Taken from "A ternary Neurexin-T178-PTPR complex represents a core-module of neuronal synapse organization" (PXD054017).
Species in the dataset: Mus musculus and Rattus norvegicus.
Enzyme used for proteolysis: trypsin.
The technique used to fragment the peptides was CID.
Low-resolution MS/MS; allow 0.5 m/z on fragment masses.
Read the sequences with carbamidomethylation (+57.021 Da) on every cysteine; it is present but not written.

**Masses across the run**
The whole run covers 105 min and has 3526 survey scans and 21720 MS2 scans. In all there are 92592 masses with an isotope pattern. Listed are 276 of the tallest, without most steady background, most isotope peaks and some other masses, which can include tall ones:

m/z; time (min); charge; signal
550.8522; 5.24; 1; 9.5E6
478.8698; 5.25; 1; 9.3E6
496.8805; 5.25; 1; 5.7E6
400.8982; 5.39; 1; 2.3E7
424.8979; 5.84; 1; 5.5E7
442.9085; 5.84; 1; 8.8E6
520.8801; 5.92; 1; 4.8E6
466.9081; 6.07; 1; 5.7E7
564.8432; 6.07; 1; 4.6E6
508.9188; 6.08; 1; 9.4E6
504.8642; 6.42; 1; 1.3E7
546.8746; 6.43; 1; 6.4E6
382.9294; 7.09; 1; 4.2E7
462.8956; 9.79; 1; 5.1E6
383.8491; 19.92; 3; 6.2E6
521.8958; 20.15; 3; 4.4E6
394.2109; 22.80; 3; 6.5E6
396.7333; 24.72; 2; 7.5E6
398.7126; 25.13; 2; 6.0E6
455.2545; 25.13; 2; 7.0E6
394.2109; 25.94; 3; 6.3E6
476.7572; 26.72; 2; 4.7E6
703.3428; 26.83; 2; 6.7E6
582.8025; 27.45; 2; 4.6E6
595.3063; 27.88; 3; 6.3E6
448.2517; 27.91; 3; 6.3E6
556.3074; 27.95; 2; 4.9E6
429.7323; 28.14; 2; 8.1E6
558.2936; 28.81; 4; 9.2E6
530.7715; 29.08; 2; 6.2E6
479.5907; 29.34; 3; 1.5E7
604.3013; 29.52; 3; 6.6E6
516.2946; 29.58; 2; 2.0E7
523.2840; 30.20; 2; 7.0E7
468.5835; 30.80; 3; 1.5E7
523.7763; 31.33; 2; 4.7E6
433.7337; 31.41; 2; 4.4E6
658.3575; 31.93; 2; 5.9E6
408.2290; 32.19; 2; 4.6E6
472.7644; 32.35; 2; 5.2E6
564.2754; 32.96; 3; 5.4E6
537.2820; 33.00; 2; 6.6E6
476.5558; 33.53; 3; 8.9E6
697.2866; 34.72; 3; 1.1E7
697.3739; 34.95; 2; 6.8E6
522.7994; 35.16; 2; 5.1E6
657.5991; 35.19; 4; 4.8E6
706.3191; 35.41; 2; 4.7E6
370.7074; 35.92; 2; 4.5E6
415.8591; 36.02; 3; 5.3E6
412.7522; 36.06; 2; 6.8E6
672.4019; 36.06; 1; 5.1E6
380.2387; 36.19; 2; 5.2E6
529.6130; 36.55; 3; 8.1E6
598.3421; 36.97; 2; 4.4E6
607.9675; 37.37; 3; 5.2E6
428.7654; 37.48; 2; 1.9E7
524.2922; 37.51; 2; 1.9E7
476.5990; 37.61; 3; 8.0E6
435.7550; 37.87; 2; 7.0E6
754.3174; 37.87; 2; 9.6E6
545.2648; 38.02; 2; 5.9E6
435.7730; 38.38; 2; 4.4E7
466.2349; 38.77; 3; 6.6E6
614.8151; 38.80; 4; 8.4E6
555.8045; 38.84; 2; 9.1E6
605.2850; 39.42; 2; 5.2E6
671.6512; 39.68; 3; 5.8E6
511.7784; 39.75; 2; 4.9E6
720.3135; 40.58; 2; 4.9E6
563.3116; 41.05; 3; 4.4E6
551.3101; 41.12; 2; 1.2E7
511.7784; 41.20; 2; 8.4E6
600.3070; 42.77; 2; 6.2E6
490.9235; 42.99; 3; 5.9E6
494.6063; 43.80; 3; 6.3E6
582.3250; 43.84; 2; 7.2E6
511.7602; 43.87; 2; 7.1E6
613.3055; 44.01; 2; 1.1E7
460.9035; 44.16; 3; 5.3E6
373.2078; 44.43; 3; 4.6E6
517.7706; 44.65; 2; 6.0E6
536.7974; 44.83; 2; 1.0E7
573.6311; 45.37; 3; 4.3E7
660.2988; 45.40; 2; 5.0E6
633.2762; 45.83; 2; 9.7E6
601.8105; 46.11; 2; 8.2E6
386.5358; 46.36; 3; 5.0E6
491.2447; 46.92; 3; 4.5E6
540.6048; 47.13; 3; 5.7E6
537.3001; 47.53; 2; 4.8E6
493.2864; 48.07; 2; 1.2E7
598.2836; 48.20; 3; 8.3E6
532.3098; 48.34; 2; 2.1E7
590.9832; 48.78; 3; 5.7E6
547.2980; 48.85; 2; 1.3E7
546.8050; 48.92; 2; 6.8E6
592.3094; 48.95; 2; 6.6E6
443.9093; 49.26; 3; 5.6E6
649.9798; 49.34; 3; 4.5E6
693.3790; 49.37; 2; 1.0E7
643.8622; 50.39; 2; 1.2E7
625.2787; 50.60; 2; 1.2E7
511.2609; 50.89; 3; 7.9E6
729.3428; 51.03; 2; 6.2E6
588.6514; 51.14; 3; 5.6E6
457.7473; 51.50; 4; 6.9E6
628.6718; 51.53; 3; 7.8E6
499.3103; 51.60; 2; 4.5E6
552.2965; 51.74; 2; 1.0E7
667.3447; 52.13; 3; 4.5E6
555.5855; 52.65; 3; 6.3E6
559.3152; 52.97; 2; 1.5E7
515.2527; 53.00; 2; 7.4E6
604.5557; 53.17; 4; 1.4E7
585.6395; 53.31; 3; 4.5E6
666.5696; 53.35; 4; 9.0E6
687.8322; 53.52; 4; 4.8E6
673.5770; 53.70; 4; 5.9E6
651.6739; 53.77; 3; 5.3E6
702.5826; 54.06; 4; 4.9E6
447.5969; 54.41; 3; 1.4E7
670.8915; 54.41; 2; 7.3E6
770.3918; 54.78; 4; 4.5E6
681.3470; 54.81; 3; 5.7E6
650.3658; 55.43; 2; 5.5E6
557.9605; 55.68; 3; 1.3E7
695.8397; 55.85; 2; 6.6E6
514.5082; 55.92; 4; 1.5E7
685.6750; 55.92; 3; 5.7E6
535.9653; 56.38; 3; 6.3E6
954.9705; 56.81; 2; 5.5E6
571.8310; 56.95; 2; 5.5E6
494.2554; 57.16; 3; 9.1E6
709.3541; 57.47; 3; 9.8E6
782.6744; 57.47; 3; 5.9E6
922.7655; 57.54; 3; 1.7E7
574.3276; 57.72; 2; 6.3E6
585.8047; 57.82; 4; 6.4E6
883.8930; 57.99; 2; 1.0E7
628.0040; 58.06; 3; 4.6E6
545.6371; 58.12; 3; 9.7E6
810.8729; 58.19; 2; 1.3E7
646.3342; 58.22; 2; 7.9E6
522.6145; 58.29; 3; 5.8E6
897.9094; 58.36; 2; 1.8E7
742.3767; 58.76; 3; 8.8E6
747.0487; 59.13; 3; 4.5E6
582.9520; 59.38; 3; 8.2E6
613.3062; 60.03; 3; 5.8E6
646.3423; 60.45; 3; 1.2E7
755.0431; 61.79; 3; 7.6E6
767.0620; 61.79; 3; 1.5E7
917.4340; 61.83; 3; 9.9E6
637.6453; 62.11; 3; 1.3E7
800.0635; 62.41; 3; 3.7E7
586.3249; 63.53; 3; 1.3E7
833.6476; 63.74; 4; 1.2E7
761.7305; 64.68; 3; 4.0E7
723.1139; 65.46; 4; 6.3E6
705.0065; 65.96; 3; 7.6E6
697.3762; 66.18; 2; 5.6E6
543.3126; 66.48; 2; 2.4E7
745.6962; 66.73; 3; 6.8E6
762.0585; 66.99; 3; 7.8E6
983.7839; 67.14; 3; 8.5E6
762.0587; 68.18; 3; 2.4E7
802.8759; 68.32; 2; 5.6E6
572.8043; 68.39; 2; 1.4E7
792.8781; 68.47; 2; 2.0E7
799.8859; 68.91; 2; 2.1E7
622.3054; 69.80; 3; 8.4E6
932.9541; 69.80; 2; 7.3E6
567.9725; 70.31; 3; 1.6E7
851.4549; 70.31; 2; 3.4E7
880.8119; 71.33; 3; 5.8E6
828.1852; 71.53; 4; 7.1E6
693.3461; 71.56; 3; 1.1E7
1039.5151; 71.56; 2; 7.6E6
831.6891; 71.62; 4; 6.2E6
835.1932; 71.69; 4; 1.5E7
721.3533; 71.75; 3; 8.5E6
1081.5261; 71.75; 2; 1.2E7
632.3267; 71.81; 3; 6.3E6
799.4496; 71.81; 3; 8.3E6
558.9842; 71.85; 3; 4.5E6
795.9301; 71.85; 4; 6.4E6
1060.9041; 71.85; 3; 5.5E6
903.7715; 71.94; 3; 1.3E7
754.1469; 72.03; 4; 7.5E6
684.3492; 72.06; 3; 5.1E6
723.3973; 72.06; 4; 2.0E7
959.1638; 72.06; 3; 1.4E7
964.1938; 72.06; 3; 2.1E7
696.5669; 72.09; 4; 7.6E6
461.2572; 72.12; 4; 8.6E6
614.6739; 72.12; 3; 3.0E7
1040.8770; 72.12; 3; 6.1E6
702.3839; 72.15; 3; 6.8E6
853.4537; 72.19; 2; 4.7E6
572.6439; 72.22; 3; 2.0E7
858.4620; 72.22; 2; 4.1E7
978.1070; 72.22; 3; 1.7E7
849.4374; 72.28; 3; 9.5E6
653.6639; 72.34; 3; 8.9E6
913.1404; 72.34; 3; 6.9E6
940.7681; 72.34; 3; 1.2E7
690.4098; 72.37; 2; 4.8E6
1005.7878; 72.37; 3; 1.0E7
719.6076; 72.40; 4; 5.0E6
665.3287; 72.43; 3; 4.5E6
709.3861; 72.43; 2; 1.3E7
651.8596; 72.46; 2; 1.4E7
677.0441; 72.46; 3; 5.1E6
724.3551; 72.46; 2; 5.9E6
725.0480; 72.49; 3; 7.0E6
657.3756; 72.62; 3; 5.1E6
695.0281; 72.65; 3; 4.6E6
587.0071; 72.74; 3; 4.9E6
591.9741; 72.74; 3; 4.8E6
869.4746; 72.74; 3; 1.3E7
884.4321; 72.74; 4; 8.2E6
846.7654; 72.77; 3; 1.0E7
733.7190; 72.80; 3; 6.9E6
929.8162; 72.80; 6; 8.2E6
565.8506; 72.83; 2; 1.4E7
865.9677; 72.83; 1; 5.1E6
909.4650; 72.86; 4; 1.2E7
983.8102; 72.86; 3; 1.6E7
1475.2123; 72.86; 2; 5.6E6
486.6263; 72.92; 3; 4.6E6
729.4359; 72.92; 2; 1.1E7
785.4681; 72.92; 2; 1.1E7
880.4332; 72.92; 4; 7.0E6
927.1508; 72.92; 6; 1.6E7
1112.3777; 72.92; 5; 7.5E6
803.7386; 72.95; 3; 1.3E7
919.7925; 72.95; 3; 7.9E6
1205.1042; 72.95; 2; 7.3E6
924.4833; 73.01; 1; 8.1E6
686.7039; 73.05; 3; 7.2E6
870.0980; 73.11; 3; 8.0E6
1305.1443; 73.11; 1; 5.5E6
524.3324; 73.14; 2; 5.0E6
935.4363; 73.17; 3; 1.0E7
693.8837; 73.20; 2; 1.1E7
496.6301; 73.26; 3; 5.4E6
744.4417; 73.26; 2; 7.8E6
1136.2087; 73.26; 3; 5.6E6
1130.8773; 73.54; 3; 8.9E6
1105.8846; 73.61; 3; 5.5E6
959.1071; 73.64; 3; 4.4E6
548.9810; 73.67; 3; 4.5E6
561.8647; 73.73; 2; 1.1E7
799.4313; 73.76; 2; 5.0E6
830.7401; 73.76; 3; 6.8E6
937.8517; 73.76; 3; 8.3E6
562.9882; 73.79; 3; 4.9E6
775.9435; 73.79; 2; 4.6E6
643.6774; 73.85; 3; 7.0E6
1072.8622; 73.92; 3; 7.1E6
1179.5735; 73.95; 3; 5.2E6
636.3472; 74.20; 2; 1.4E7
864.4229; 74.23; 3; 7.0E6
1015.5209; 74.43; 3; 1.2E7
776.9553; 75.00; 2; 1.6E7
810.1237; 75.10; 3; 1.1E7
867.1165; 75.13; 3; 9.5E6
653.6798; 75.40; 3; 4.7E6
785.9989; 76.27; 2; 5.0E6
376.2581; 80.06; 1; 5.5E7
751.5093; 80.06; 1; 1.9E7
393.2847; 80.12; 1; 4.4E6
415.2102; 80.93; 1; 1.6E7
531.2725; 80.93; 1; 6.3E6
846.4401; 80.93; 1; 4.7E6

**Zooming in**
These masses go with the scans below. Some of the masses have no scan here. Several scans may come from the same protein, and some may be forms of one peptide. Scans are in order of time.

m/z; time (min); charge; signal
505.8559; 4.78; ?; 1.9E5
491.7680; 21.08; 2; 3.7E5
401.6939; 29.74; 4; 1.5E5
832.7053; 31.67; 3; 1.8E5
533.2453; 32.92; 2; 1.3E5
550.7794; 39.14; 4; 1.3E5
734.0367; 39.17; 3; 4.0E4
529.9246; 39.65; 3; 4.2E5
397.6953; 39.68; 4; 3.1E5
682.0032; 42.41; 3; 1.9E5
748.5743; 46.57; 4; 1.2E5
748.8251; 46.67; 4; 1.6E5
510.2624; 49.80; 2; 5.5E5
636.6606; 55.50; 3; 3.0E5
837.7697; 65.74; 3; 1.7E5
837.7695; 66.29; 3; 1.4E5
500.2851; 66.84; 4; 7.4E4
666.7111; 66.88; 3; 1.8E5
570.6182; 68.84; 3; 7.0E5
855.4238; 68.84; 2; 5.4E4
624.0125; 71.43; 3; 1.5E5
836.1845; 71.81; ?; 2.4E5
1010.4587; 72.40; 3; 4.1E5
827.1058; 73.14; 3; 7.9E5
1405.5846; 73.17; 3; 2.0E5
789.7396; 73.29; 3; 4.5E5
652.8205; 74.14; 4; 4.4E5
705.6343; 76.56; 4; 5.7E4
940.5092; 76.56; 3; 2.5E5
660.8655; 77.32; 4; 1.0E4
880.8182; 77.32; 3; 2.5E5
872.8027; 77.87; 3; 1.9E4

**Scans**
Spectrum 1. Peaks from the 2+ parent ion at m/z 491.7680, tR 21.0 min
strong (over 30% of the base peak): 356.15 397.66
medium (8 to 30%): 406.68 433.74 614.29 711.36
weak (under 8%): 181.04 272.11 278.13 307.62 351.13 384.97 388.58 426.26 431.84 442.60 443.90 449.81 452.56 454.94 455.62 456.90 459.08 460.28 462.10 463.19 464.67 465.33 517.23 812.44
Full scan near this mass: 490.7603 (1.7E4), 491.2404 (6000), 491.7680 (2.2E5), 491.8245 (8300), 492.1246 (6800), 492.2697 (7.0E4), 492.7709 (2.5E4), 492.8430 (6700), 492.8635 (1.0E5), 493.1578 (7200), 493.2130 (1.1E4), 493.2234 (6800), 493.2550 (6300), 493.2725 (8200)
Peak labels:
ion	m/z
b3	272.11
y8++	307.62
b4-H2O	351.13
y9++	356.15
y10-H2O++	397.66
y10++	406.68
y11-H2O++	426.26
y7	517.23
y8	614.29
y9	711.36
Hits:
- LGTPPGGGAAGK (prob. 0.90)
From: Potassium/sodium hyperpolarization-activated cyclic nucleotide-gated channel 1 (Hcn1, O88704)

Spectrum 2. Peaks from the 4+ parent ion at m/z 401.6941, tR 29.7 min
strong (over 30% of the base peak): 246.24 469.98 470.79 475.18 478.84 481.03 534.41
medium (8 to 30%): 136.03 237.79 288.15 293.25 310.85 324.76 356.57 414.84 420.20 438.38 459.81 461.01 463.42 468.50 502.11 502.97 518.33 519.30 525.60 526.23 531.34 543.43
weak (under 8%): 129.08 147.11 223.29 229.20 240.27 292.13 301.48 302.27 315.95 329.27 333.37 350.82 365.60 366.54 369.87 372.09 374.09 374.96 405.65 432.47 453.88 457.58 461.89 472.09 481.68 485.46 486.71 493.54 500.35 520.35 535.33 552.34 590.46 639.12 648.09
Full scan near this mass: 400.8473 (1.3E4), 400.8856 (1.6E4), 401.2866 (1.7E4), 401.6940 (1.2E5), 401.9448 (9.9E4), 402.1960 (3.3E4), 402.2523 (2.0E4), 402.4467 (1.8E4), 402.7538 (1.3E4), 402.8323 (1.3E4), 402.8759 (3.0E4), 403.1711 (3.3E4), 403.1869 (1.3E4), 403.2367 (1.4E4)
Peak labels:
ion	m/z
imm. Y	136.03
y1	147.11
b2	292.13
b5++	324.76
y6++	414.84
b3	420.20
y10+++	438.38
b7++ or y7-H2O++	469.98
y7++	478.84
y11+++	481.03
y4	518.33
y8++	543.43
Hits:
- YKQVEQYM(ox)SFHK (prob. 0.99)
From: Potassium/sodium hyperpolarization-activated cyclic nucleotide-gated channel 1 (Hcn1, O88704) (or a close relative)

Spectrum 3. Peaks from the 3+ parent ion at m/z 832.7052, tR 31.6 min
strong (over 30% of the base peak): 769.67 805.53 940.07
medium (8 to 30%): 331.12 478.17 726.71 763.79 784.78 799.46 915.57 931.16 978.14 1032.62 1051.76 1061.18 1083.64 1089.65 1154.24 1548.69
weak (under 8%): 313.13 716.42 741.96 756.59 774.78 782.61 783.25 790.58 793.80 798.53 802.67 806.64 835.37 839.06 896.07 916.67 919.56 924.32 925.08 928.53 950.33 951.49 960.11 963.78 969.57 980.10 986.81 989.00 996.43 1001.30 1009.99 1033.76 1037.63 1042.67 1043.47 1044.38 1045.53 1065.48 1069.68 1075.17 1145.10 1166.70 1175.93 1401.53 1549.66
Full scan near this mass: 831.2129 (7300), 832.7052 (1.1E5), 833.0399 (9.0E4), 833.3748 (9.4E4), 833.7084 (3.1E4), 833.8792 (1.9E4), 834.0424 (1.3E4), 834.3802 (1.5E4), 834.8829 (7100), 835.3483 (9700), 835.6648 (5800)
Peak labels:
ion	m/z
y3-H2O	313.13
y3	331.12
y4	478.17
b14++	716.42
y22+++	726.71
y23-H2O+++	763.79
y23+++	769.67
y8	835.37
y18-H2O++	931.16
y18++	940.07
y9	950.33
b20++	1009.99
y20++	1032.62
y21++	1061.18
y10	1065.48
b21++	1083.64
y22++	1089.65
y23++	1154.24
Hits:
- (ac)-M(ox)EGGGKPNSASNSRDDGNSVFPSK (prob. 0.99)
From: Potassium/sodium hyperpolarization-activated cyclic nucleotide-gated channel 1 (Hcn1, O88704)

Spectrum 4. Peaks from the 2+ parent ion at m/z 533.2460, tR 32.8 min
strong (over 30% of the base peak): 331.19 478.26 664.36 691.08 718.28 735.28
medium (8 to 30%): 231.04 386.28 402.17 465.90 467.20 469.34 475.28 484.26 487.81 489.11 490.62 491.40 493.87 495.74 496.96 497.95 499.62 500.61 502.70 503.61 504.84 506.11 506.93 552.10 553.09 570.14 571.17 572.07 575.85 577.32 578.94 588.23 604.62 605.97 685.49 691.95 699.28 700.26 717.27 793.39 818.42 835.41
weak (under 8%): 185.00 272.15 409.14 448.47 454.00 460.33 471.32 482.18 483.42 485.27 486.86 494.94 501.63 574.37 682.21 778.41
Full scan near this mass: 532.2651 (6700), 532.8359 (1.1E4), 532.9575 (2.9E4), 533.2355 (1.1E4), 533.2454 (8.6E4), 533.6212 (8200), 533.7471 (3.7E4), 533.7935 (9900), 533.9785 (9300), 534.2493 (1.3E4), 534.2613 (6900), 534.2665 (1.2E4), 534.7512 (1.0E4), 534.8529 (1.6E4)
Against scan 3, the neutral mass is about 1430.62 Da lighter. The peaks in common include that scan's y3, y4 and y8.
Peak labels:
ion	m/z
b2	231.04
y3	331.19
b4	402.17
y4-H2O	460.33
y4	478.26
b5	489.11
b6-H2O	570.14
y5	577.32
b6	588.23
y6	664.36
b7-H2O	717.27
b7-NH3	718.28
b7	735.28
y7	778.41
y8-NH3	818.42
y8	835.41
Hits:
- DDGNSVFPSK (prob. 0.99)
From: Potassium/sodium hyperpolarization-activated cyclic nucleotide-gated channel 1 (Hcn1, O88704)

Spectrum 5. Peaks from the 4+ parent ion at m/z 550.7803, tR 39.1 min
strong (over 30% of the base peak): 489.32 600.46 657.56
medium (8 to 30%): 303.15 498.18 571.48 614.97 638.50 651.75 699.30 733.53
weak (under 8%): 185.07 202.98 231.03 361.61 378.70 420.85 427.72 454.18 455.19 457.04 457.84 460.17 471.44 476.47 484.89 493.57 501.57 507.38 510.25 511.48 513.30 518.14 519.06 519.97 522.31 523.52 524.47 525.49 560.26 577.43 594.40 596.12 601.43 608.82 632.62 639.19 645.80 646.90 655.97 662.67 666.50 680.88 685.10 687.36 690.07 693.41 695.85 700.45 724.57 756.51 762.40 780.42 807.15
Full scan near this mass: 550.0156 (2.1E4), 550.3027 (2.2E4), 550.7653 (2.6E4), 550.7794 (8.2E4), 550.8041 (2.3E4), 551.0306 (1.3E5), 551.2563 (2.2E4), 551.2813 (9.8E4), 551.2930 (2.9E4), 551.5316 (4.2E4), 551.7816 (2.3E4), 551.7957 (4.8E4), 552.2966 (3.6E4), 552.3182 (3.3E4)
Peak labels:
ion	m/z
b2	231.03
y2	303.15
y4	489.32
y17+++	571.48
y18+++	600.46
y19+++	638.50
y20+++	657.56
y15++	733.53
y7	756.51
Hits:
- DDGNSVFPSKAPATGPVAADKR (prob. 0.99)
From: Potassium/sodium hyperpolarization-activated cyclic nucleotide-gated channel 1 (Hcn1, O88704)

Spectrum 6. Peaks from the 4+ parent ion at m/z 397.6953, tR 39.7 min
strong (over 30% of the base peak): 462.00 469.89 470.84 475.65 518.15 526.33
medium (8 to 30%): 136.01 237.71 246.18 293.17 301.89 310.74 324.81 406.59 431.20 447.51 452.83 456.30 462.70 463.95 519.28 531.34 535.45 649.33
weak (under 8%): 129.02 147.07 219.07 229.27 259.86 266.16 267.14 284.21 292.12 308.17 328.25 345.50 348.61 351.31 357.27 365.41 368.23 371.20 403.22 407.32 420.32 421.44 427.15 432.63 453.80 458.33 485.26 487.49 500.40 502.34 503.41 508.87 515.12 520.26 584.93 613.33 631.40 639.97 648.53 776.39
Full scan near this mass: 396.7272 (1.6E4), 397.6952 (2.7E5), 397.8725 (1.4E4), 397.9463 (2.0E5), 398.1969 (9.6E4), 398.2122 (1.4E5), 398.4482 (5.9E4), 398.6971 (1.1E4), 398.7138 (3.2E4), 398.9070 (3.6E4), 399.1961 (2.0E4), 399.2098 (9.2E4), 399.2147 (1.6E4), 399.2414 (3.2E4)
Compared with scan 2, this peptide measures about 16.00 Da lighter. The peaks in common include scan 2's b2, b3, b5++, y1 and y4. Moved by the same mass, divided by the ion's charge: that scan's y6++ to 406.59, y8++ to 535.45, y11+++ to 475.65.
Peak labels:
ion	m/z
imm. Y	136.01
y1	147.07
y2	284.21
b2	292.12
b5++	324.81
b3-NH3	403.22
y6++	406.59
b3	420.32
y3	431.20
y11+++	475.65
y4	518.15
y8++	535.45
y9++	584.93
y5	649.33
b6	776.39
Hits:
- YKQVEQYMSFHK (prob. 0.99)
From: Potassium/sodium hyperpolarization-activated cyclic nucleotide-gated channel 1 (Hcn1, O88704) (or a close relative)

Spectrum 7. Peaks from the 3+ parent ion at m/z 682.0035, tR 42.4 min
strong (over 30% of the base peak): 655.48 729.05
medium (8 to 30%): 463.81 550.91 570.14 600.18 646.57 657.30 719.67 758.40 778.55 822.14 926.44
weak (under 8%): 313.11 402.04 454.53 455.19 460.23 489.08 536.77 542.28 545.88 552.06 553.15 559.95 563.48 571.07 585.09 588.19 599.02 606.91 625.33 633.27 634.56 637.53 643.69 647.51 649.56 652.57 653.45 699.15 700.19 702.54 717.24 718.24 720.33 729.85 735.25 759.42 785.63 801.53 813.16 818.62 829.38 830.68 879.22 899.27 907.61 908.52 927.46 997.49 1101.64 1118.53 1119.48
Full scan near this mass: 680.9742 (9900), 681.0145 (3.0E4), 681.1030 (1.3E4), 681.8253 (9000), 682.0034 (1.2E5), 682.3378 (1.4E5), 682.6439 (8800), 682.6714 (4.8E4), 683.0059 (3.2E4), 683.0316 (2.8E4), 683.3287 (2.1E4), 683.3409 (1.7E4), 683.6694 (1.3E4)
Compared with scan 4, this peptide measures about 978.51 Da heavier. Recurring here: that scan's b4, b5, b6 and b7.
Peak labels:
ion	m/z
b4	402.04
y10++	463.81
b5	489.08
b11-H2O++	550.91
y12++	563.48
b6-H2O	570.14
b6-H2O iso1	571.07
b6	588.19
y6	600.18
y13++	606.91
y14-H2O++	646.57
y14++	655.48
y7	657.30
b7-H2O	717.24
b7-NH3	718.24
y15++	729.05
b7	735.25
y8	758.40
y8 iso1	759.42
y16++	778.55
y17++	822.14
y9	829.38
y19++	907.61
y10	926.44
y10 iso1	927.46
y11	997.49
b11	1118.53
b11 iso1	1119.48
Hits:
- DDGNSVFPSKAPATGPVAADK (prob. 0.99)
From: Potassium/sodium hyperpolarization-activated cyclic nucleotide-gated channel 1 (Hcn1, O88704)

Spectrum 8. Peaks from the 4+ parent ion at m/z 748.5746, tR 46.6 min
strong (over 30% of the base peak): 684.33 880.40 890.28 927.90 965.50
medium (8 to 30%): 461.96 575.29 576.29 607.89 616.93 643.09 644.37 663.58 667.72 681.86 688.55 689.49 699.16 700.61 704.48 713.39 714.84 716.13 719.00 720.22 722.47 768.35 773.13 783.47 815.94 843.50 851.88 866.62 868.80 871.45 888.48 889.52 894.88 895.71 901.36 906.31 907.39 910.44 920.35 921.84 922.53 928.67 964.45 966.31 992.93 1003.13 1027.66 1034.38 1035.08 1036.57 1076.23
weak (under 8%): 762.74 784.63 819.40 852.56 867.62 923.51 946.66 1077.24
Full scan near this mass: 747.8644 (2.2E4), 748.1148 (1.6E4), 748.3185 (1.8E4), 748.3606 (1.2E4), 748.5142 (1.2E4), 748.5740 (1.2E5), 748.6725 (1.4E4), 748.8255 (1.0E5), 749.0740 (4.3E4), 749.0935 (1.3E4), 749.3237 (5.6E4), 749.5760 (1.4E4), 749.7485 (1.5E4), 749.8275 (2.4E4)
Peak labels:
ion	m/z
y6	644.37
b17++	880.40
y26+++	890.28
y8	920.35
b19++	964.45
b20++	992.93
b21++	1036.57
Hits:
- EHGNSVCFKVDGGGGEEPAGSFEDAEGPR (prob. 0.99)
From: Potassium/sodium hyperpolarization-activated cyclic nucleotide-gated channel 1 (Hcn1, O88704)

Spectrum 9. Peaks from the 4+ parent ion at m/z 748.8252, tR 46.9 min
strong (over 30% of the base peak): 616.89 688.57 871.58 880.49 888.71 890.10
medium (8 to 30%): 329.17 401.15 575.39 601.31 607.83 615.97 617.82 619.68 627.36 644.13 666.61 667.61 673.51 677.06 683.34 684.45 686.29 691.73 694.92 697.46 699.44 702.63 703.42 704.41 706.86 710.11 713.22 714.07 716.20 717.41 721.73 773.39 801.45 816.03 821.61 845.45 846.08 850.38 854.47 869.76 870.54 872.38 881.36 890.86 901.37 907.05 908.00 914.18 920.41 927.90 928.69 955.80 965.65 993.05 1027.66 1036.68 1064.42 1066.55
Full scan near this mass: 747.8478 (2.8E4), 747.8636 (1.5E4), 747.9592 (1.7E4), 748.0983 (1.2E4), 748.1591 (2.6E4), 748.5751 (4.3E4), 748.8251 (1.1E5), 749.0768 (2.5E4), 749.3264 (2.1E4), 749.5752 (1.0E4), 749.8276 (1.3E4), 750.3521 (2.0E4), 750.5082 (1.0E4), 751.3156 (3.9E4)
Peak labels:
ion	m/z
y3	329.17
y12++	616.89
y6	644.13
y7	773.39
b16++	816.03
b17-H2O++	871.58
b17++	880.49
b26+++	888.71
y26+++	890.10
y8	920.41
b20++	993.05
b21++	1036.68
y10	1064.42
Hits:
- EHGNSVCFKVDGGGGEEPAGSFEDAEGPR picked at isotope +1 (prob. 0.90)
From: Potassium/sodium hyperpolarization-activated cyclic nucleotide-gated channel 1 (Hcn1, O88704)

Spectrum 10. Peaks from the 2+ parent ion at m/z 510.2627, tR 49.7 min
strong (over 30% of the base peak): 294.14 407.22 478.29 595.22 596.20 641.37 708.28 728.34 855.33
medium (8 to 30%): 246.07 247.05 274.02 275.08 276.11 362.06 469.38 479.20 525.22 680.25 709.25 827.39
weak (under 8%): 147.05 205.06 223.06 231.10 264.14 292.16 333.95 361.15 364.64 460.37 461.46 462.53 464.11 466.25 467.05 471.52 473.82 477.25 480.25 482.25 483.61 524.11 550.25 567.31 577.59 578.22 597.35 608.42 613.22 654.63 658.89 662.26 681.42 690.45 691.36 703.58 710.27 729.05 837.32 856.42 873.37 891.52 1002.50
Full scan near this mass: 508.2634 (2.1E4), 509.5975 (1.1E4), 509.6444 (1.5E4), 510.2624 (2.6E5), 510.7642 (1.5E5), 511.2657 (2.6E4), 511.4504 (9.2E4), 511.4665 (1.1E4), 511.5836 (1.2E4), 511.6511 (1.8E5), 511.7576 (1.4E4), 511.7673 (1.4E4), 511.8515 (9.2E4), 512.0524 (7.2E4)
Peak labels:
ion	m/z
y1	147.05
a2	264.14
b2-H2O	274.02
y2-H2O	276.11
b2	292.16
y2	294.14
b3-H2O	361.15
b3-NH3	362.06
y6++	364.64
y3	407.22
y4	478.29
y4 iso1	479.20
b4-H2O	524.11
b4-NH3	525.22
b5-H2O	595.22
b5	613.22
y5	641.37
b6-H2O	708.28
y6	728.34
b7-H2O	855.33
y7	891.52
Hits:
- QYSYALFK (prob. 0.99)
From: Potassium/sodium hyperpolarization-activated cyclic nucleotide-gated channel 1 (Hcn1, O88704) (or a close relative)

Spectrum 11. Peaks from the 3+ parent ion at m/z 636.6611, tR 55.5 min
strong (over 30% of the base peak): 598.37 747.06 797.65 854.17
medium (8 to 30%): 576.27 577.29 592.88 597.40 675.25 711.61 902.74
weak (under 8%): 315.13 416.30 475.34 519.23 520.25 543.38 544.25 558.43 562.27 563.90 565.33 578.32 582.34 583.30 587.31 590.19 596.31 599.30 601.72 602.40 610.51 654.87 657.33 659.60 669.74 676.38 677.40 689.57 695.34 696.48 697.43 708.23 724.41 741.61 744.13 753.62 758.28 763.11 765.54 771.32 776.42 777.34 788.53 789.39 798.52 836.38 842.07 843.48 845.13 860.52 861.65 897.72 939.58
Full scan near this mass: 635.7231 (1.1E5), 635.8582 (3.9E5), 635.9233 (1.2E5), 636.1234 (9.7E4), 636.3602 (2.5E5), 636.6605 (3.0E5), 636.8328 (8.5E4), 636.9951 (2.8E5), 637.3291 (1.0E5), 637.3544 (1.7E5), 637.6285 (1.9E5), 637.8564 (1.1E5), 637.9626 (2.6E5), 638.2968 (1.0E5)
Peak labels:
ion	m/z
b3	315.13
b4	416.30
y4	475.34
y16-H2O+++	592.88
y10++	597.40
y12++	711.61
y13++	747.06
y14++	797.65
y15++	854.17
Hits:
- NSLTALDDNQFVDISKK (prob. 0.99)
From: Catenin alpha-3 (Ctnna3, Q65CL1)

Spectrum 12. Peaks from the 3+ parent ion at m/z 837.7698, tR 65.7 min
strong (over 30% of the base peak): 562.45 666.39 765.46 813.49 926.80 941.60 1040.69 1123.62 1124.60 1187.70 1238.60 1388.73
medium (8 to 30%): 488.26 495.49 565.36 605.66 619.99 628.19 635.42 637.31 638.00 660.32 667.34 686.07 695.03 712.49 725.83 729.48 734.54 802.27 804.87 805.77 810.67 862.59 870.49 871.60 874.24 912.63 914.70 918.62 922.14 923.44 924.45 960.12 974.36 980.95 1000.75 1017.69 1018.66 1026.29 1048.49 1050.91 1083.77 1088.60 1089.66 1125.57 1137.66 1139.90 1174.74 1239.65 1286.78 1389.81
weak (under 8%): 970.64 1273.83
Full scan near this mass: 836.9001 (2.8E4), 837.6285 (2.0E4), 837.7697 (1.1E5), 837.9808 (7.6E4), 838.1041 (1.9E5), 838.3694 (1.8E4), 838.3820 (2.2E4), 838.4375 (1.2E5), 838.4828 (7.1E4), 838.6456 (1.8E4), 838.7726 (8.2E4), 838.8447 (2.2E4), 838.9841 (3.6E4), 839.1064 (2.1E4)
Peak labels:
ion	m/z
y10++	562.45
y5	565.36
y11++	619.99
b12++	637.31
b6	660.32
y6	666.39
y6 iso1	667.34
b13-H2O++	686.07
b13++	695.03
y13++	712.49
a7	729.48
b14-H2O++	734.54
y7	765.46
b8	870.49
b8 iso1	871.60
b16++	874.24
y8	912.63
b17-H2O++	914.70
b17++	923.44
y17++	926.80
b18++	974.36
b9	1017.69
b9 iso1	1018.66
b10	1088.60
b10 iso1	1089.66
y10	1123.62
y10 iso1	1124.60
b21++	1139.90
y11	1238.60
y11 iso1	1239.65
b12	1273.83
b13	1388.73
b13 iso1	1389.81
Hits:
- KLVATM(ox)PLFANADPNFVTAM(ox)LSK (prob. 0.99)
From: Potassium/sodium hyperpolarization-activated cyclic nucleotide-gated channel 1 (Hcn1, O88704)

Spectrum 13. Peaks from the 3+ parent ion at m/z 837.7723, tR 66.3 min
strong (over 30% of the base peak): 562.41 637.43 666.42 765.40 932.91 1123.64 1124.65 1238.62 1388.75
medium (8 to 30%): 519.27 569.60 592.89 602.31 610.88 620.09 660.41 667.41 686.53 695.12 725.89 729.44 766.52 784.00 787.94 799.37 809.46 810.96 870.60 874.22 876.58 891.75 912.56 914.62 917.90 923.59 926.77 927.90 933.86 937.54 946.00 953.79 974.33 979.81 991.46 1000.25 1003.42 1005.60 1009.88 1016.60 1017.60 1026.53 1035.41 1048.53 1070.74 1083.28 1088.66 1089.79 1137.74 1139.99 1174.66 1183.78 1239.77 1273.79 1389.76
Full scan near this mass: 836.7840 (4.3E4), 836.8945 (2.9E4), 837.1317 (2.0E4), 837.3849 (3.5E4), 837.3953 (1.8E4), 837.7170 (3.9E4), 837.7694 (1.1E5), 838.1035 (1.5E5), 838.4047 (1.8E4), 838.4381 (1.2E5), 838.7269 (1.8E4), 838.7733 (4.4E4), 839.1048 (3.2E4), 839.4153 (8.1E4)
Same precursor as scan 12. The peaks in common include scan 12's y6, y7, y8, y10, y10++, y11, y11++ and y17++.
Peak labels:
ion	m/z
y10++	562.41
b11-H2O++	592.89
y11++	620.09
b12++	637.43
b6	660.41
y6	666.42
y6 iso1	667.41
b13++	695.12
a7	729.44
y7	765.40
y7 iso1	766.52
b8	870.60
b16++	874.22
y8	912.56
b17-H2O++	914.62
b17++	923.59
y17++	926.77
b18++	974.33
y18++	1000.25
b19++	1009.88
b9	1017.60
y9	1026.53
b20++	1083.28
b10	1088.66
b10 iso1	1089.79
y10	1123.64
y10 iso1	1124.65
y11	1238.62
y11 iso1	1239.77
b12	1273.79
b13	1388.75
b13 iso1	1389.76
Hits:
- KLVATM(ox)PLFANADPNFVTAM(ox)LSK (prob. 0.99)
From: Potassium/sodium hyperpolarization-activated cyclic nucleotide-gated channel 1 (Hcn1, O88704)

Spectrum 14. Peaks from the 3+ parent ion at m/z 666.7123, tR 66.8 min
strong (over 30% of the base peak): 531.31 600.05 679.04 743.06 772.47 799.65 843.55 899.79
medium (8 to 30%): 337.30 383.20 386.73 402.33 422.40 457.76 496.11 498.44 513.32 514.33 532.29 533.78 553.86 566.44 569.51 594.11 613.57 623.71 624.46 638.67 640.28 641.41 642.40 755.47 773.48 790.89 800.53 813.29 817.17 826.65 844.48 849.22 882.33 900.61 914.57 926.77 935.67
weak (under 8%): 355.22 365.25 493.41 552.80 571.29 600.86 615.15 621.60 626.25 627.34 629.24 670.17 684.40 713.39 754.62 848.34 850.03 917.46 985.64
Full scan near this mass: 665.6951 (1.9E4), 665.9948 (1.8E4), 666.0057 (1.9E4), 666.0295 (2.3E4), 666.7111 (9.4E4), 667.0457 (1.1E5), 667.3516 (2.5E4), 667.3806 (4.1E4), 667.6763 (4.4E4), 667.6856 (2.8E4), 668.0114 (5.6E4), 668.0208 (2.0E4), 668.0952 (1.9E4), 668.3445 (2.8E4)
Peak labels:
ion	m/z
b4-H2O	383.20
y3	402.33
y7++	422.40
y8++	457.76
y9++	493.41
b9-H2O++	498.44
y4-H2O	513.32
y4	531.31
y4 iso1	532.29
b11-H2O++	569.51
y16+++	600.05
y5-H2O	641.41
y12++	679.04
y13++	743.06
y6-NH3	755.47
y6	772.47
y6 iso1	773.48
y14++	799.65
y7	843.55
y7 iso1	844.48
y15++	849.22
y16++	899.79
y8	914.57
b17++	926.77
y9	985.64
Hits:
- EATVLKEELAAALQEVRK (prob. 0.99)
From: Catenin alpha-3 (Ctnna3, Q65CL1)

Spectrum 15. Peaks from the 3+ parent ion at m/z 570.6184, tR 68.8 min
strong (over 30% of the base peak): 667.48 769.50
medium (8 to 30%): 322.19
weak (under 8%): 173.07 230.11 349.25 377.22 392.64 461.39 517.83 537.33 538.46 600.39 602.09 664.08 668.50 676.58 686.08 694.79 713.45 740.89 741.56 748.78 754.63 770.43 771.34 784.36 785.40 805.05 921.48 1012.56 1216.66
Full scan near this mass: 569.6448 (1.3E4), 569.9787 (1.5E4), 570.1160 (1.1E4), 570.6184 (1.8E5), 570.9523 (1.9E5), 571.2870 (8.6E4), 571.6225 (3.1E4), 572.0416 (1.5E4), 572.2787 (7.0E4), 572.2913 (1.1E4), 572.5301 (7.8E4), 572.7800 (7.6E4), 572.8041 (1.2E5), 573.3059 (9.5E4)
Peak labels:
ion	m/z
b2	173.07
b3	230.11
y2	322.19
a4	349.25
b4	377.22
y8++	517.83
y13+++	537.33
y10++	667.48
b12-H2O++	686.08
b12++	694.79
y11++	740.89
y12++	769.50
y6	784.36
y6 iso1	785.40
y13++	805.05
y7	921.48
Hits:
- TAGFWIIHPYSDFR (prob. 0.99)
From: Potassium/sodium hyperpolarization-activated cyclic nucleotide-gated channel 1 (Hcn1, O88704)

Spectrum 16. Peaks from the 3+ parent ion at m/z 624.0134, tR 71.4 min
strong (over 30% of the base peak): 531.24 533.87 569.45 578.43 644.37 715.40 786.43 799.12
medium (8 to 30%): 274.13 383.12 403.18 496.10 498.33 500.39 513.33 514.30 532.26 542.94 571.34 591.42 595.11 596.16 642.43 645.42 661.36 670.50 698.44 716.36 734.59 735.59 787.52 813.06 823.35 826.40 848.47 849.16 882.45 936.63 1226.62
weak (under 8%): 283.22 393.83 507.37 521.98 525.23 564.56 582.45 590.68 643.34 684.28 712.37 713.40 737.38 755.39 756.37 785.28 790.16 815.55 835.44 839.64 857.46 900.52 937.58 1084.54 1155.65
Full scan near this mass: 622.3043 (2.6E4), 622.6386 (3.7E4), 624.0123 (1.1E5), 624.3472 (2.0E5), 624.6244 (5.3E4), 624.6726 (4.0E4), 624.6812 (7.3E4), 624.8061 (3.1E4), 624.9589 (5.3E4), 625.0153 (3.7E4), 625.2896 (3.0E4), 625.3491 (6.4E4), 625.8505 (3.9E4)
Compared with scan 14, this peptide measures about 128.10 Da lighter. Moved by the same mass: that scan's y3 to 274.13 (y2 here), y4 to 403.18 (y3 here), y6 to 644.37 (y5 here), y7 to 715.40 (y6 here), y8 to 786.43 (y7 here).
Peak labels:
ion	m/z
y2	274.13
b4-H2O	383.12
y7++	393.83
y3	403.18
b9-H2O++	498.33
b9++	507.37
y4-H2O	513.33
b5	514.30
y4	531.24
y4 iso1	532.26
b10-H2O++	533.87
b10++	542.94
b11-H2O++	569.45
b11++	578.43
b6	642.43
y5	644.37
y5 iso1	645.42
b13-H2O++	661.36
b13++	670.50
y6-NH3	698.44
y6	715.40
y6 iso1	716.36
b14++	734.59
y13++	735.59
y7	786.43
y7 iso1	787.52
b15++	799.12
y15++	835.44
b16++	848.47
y8	857.46
b8-H2O	882.45
b8	900.52
b10	1084.54
b11	1155.65
b12	1226.62
Hits:
- EATVLKEELAAALQEVR (prob. 0.99)
From: Catenin alpha-3 (Ctnna3, Q65CL1)

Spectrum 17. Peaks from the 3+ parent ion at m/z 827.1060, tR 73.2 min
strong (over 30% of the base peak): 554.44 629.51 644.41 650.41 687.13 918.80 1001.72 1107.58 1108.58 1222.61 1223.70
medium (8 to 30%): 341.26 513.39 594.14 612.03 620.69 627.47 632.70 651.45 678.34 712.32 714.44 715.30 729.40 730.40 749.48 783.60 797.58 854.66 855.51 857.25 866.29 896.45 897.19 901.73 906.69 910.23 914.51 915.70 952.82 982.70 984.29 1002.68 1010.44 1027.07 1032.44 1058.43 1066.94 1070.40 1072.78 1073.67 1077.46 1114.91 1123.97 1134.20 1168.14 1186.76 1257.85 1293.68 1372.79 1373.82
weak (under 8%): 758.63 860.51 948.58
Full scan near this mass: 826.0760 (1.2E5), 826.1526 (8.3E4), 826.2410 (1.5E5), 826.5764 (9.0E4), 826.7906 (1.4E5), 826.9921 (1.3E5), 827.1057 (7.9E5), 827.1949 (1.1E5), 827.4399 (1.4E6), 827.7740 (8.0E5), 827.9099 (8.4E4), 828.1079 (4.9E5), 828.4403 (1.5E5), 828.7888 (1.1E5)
Peak labels:
ion	m/z
b3	341.26
b5	513.39
y10++	554.44
b11++	594.14
y11++	612.03
b12++	629.51
b6	644.41
y6	650.41
y6 iso1	651.45
b13++	687.13
y7	749.48
b15-H2O++	783.60
b8	854.66
b16++	866.29
y8	896.45
b17-H2O++	906.69
y17++	918.80
y18++	984.29
b19++ or b9	1001.72
y20++	1070.40
b10	1072.78
b10 iso1	1073.67
y10	1107.58
y10 iso1	1108.58
b21++	1123.97
b11	1186.76
y11	1222.61
y11 iso1	1223.70
b12	1257.85
y12	1293.68
b13	1372.79
b13 iso1	1373.82
Hits:
- KLVATMPLFANADPNFVTAMLSK (prob. 0.99)
From: Potassium/sodium hyperpolarization-activated cyclic nucleotide-gated channel 1 (Hcn1, O88704)

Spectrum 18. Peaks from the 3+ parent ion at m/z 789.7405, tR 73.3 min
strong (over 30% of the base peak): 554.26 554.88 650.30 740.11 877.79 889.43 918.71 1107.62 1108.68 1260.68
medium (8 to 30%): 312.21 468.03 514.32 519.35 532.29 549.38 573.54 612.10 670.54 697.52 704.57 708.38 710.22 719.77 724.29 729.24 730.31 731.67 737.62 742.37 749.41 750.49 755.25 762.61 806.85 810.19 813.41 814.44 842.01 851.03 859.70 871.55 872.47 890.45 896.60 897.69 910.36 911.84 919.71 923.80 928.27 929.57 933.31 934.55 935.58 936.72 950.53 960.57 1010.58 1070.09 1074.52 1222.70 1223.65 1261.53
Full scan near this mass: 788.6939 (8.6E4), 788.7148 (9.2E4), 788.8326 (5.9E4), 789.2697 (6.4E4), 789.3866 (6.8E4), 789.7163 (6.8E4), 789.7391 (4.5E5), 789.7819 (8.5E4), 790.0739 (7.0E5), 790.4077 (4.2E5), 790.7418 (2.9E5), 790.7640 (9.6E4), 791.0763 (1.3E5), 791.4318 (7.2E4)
Compared with scan 17, this peptide measures about 112.10 Da lighter. The peaks in common include scan 17's y6, y7, y8, y10, y10++, y11, y11++ and y17++. Moved by the same mass, divided by the ion's charge: that scan's b6 to 532.29 (b5 here), b8 to 742.37 (b7 here), b10 to 960.57 (b9 here), b11 to 1074.52 (b10 here), b12++ to 573.54 (b11++ here).
Peak labels:
ion	m/z
b5-H2O	514.32
b5	532.29
y5	549.38
y10++	554.26
b11++	573.54
y11++	612.10
y6	650.30
b13-H2O++	670.54
y13++	704.57
y14++	740.11
b7	742.37
y7	749.41
y7 iso1	750.49
b15++	810.19
y15++	813.41
b16++	859.70
b8	889.43
b8 iso1	890.45
y8	896.60
y8 iso1	897.69
y17++	918.71
b18-H2O++	936.72
b9	960.57
y9	1010.58
b10	1074.52
y10	1107.62
y10 iso1	1108.68
y11	1222.70
y11 iso1	1223.65
b12	1260.68
b12 iso1	1261.53
Hits:
- LVATM(ox)PLFANADPNFVTAMLSK (prob. 0.99)
From: Potassium/sodium hyperpolarization-activated cyclic nucleotide-gated channel 1 (Hcn1, O88704)

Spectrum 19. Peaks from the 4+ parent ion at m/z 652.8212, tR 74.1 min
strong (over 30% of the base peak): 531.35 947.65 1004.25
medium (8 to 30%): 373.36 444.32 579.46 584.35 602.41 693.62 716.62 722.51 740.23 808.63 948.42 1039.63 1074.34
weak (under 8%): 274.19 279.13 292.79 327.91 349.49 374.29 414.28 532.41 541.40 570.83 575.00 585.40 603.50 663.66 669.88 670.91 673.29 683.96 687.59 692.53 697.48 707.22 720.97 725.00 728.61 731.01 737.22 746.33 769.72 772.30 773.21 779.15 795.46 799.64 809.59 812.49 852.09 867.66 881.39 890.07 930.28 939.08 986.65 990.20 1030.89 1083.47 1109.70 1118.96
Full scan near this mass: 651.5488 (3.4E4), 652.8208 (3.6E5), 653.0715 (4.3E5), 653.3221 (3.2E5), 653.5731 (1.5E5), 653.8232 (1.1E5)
Peak labels:
ion	m/z
y2	274.19
y3	373.36
y3 iso1	374.29
b3	414.28
y4	444.32
y5	531.35
y5 iso1	532.41
y6-H2O	584.35
y6	602.41
y6 iso1	603.50
b10++	692.53
b16+++	693.62
y7-H2O	697.48
b17+++	722.51
b12++	808.63
b13++	890.07
b14++	947.65
b7	986.65
b15++	1004.25
b16++	1039.63
Hits:
- YIHQWEEIFHMTYDLASAVVR (prob. 0.99)
From: Potassium/sodium hyperpolarization-activated cyclic nucleotide-gated channel 1 (Hcn1, O88704) (or a close relative)

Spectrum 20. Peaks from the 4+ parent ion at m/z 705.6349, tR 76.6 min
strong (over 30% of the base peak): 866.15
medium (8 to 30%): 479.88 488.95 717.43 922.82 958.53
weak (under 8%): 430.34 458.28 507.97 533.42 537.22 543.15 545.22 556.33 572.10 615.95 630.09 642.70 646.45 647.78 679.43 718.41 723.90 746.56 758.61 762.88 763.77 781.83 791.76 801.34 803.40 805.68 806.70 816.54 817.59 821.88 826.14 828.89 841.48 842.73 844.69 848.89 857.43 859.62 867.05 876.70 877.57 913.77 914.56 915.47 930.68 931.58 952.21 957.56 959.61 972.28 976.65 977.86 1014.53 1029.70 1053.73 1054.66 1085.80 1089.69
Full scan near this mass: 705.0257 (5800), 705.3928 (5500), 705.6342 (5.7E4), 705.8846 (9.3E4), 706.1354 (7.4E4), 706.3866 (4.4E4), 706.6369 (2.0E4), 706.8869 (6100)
Peak labels:
ion	m/z
b4-NH3	458.28
b9-H2O++	479.88
b9++	488.95
y5	533.42
y6	646.45
y7	717.43
y7 iso1	718.41
y8	816.54
y16++	866.15
b8	877.57
y17++	922.82
y9	930.68
y9 iso1	931.58
b9-H2O	958.53
b9	976.65
y10	1029.70
b10	1089.69
Hits:
- NVNFLTSTVIPEFVTQVNVALDALSK (prob. 0.90)
From: Catenin alpha-3 (Ctnna3, Q65CL1)

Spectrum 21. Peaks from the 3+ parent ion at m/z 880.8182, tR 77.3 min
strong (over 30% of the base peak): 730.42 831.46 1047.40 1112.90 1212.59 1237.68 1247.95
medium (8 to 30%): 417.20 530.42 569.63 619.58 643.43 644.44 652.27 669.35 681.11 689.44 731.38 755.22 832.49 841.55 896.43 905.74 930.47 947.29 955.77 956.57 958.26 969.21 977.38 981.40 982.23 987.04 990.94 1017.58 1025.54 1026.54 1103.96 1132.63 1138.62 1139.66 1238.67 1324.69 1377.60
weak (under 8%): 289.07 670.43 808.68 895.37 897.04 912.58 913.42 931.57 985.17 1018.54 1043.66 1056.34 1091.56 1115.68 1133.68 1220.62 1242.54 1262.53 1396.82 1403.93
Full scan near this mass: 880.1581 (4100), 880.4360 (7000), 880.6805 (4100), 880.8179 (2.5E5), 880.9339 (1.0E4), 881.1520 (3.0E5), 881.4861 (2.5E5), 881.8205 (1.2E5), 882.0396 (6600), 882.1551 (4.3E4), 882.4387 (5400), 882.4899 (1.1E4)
Peak labels:
ion	m/z
y3	289.07
y4	417.20
y5	530.42
b12++	619.58
y6	643.43
y6 iso1	644.44
b6-NH3	652.27
b6	669.35
b6 iso1	670.43
b14-H2O++	689.44
y7	730.42
y7 iso1	731.38
b15++	755.22
y16++	808.68
y8	831.46
y8 iso1	832.49
b9-NH3	895.37
b18-H2O++	896.43
b18++	905.74
y9	930.47
y9 iso1	931.57
y19++	958.26
y20++	987.04
y10	1017.58
y10 iso1	1018.54
b10	1025.54
b10 iso1	1026.54
b21-H2O++	1047.40
b21++	1056.34
b22++	1112.90
y11-NH3	1115.68
y11	1132.63
y11 iso1	1133.68
b11	1138.62
b11 iso1	1139.66
b24++	1212.59
b12	1237.68
b12 iso1	1238.67
b25++	1247.95
b13	1324.69
y14	1403.93
Hits:
- AEIQNLGGELIVSALDSVTSLIQAAK (prob. 0.99)
From: Catenin alpha-3 (Ctnna3, Q65CL1)

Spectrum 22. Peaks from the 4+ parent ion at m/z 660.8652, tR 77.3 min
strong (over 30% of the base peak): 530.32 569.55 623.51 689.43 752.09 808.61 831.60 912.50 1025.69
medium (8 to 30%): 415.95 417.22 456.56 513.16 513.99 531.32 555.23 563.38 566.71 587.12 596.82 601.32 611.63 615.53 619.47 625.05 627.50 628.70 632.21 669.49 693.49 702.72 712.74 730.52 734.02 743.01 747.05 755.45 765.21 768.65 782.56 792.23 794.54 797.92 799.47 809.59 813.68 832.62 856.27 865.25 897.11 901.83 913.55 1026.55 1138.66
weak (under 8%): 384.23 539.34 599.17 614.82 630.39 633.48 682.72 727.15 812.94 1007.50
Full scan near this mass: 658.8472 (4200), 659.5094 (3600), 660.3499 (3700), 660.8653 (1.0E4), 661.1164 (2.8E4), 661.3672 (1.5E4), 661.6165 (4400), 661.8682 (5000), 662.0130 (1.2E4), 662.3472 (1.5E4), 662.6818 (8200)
Same neutral mass as scan 21, in a different charge state and at about the same time. Shared peaks include that scan's b6, b10, b11, y4, y5, y7, y8 and y16++.
Peak labels:
ion	m/z
y4	417.22
y5	530.32
y5 iso1	531.32
b5-NH3	539.34
y12++	623.51
b6	669.49
b14-H2O++	689.43
y14++	702.72
y7	730.52
y15++	752.09
y16++	808.61
y8	831.60
y8 iso1	832.62
b17++ or y17-H2O++	856.27
y17++	865.25
b9	912.50
b9 iso1	913.55
b10-H2O	1007.50
b10	1025.69
b10 iso1	1026.55
b11	1138.66
Hits:
- AEIQNLGGELIVSALDSVTSLIQAAK (prob. 0.90)
From: Catenin alpha-3 (Ctnna3, Q65CL1)

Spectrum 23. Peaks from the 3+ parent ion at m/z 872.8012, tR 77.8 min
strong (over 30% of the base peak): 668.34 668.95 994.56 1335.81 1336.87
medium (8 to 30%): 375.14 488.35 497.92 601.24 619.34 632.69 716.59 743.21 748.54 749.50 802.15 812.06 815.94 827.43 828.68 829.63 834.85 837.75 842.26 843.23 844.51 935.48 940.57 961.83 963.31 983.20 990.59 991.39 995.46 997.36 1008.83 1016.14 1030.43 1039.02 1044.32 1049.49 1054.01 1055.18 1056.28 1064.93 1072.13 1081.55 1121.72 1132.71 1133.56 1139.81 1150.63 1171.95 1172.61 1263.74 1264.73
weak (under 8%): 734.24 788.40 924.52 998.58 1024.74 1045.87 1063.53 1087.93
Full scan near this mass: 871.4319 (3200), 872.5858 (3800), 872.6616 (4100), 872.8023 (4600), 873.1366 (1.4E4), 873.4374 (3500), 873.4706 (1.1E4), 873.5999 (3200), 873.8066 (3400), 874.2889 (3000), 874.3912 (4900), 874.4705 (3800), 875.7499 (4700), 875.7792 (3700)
Peak labels:
ion	m/z
y4	488.35
b5	619.34
y11++	668.34
b6	734.24
y6	748.54
y14++	812.06
b16++	935.48
b8	994.56
b8 iso1	995.46
b17++	1008.83
y8	1024.74
b9-H2O	1063.53
b9	1081.55
b19++ or y9-H2O	1121.72
y9	1139.81
b10-H2O	1150.63
b11-H2O	1263.74
b11-H2O iso1	1264.73
y11	1335.81
y11 iso1	1336.87
Hits:
- SWFVVDFISSIPVDYIFLIVEK (prob. 0.95)
From: Potassium/sodium hyperpolarization-activated cyclic nucleotide-gated channel 1 (Hcn1, O88704)

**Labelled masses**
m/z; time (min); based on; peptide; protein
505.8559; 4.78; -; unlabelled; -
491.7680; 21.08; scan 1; LGTPPGGGAAGK; Hcn1
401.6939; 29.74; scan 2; YKQVEQYM(ox)SFHK; Hcn1 (or a close relative)
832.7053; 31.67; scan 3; (ac)-M(ox)EGGGKPNSASNSRDDGNSVFPSK; Hcn1
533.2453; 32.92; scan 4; DDGNSVFPSK; Hcn1
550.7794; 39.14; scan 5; DDGNSVFPSKAPATGPVAADKR; Hcn1
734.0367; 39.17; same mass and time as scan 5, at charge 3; DDGNSVFPSKAPATGPVAADKR; Hcn1
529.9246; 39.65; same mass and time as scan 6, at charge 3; YKQVEQYMSFHK; Hcn1 (or a close relative)
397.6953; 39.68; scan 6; YKQVEQYMSFHK; Hcn1 (or a close relative)
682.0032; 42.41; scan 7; DDGNSVFPSKAPATGPVAADK; Hcn1
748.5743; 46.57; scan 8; EHGNSVCFKVDGGGGEEPAGSFEDAEGPR; Hcn1
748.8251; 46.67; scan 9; EHGNSVCFKVDGGGGEEPAGSFEDAEGPR picked at isotope +1; Hcn1
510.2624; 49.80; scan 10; QYSYALFK; Hcn1 (or a close relative)
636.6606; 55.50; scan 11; NSLTALDDNQFVDISKK; Ctnna3
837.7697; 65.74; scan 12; KLVATM(ox)PLFANADPNFVTAM(ox)LSK; Hcn1
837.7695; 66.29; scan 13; KLVATM(ox)PLFANADPNFVTAM(ox)LSK; Hcn1
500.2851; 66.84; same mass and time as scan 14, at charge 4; EATVLKEELAAALQEVRK; Ctnna3
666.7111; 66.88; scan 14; EATVLKEELAAALQEVRK; Ctnna3
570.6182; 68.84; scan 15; TAGFWIIHPYSDFR; Hcn1
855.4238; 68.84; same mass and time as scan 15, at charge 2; TAGFWIIHPYSDFR; Hcn1
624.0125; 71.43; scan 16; EATVLKEELAAALQEVR; Ctnna3
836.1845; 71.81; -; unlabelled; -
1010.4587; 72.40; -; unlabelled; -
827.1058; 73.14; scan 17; KLVATMPLFANADPNFVTAMLSK; Hcn1
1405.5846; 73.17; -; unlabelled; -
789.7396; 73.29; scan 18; LVATM(ox)PLFANADPNFVTAMLSK; Hcn1
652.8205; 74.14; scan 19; YIHQWEEIFHMTYDLASAVVR; Hcn1 (or a close relative)
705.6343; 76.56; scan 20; NVNFLTSTVIPEFVTQVNVALDALSK; Ctnna3
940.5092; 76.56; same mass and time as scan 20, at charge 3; NVNFLTSTVIPEFVTQVNVALDALSK; Ctnna3
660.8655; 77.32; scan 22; AEIQNLGGELIVSALDSVTSLIQAAK; Ctnna3
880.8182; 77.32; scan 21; AEIQNLGGELIVSALDSVTSLIQAAK; Ctnna3
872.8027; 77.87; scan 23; SWFVVDFISSIPVDYIFLIVEK; Hcn1

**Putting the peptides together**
- Scans 1, 2, 3, 4, 5, 6, 7, 8, 9, 10, 12, 13, 15, 17, 18, 19 and 23: 13 peptides of Potassium/sodium hyperpolarization-activated cyclic nucleotide-gated channel 1 (Hcn1, O88704). These scans cover residues 1-77, 118-131, 209-230, 266-286, 333-340, 400-411 and 457-479 of its 910 residues. 3 of the peptides could also come from a close relative.
- Scans 11, 14, 16, 20, 21 and 22: 5 peptides of Catenin alpha-3 (Ctnna3, Q65CL1). These scans cover residues 79-96, 570-612 and 787-812 of its 895 residues.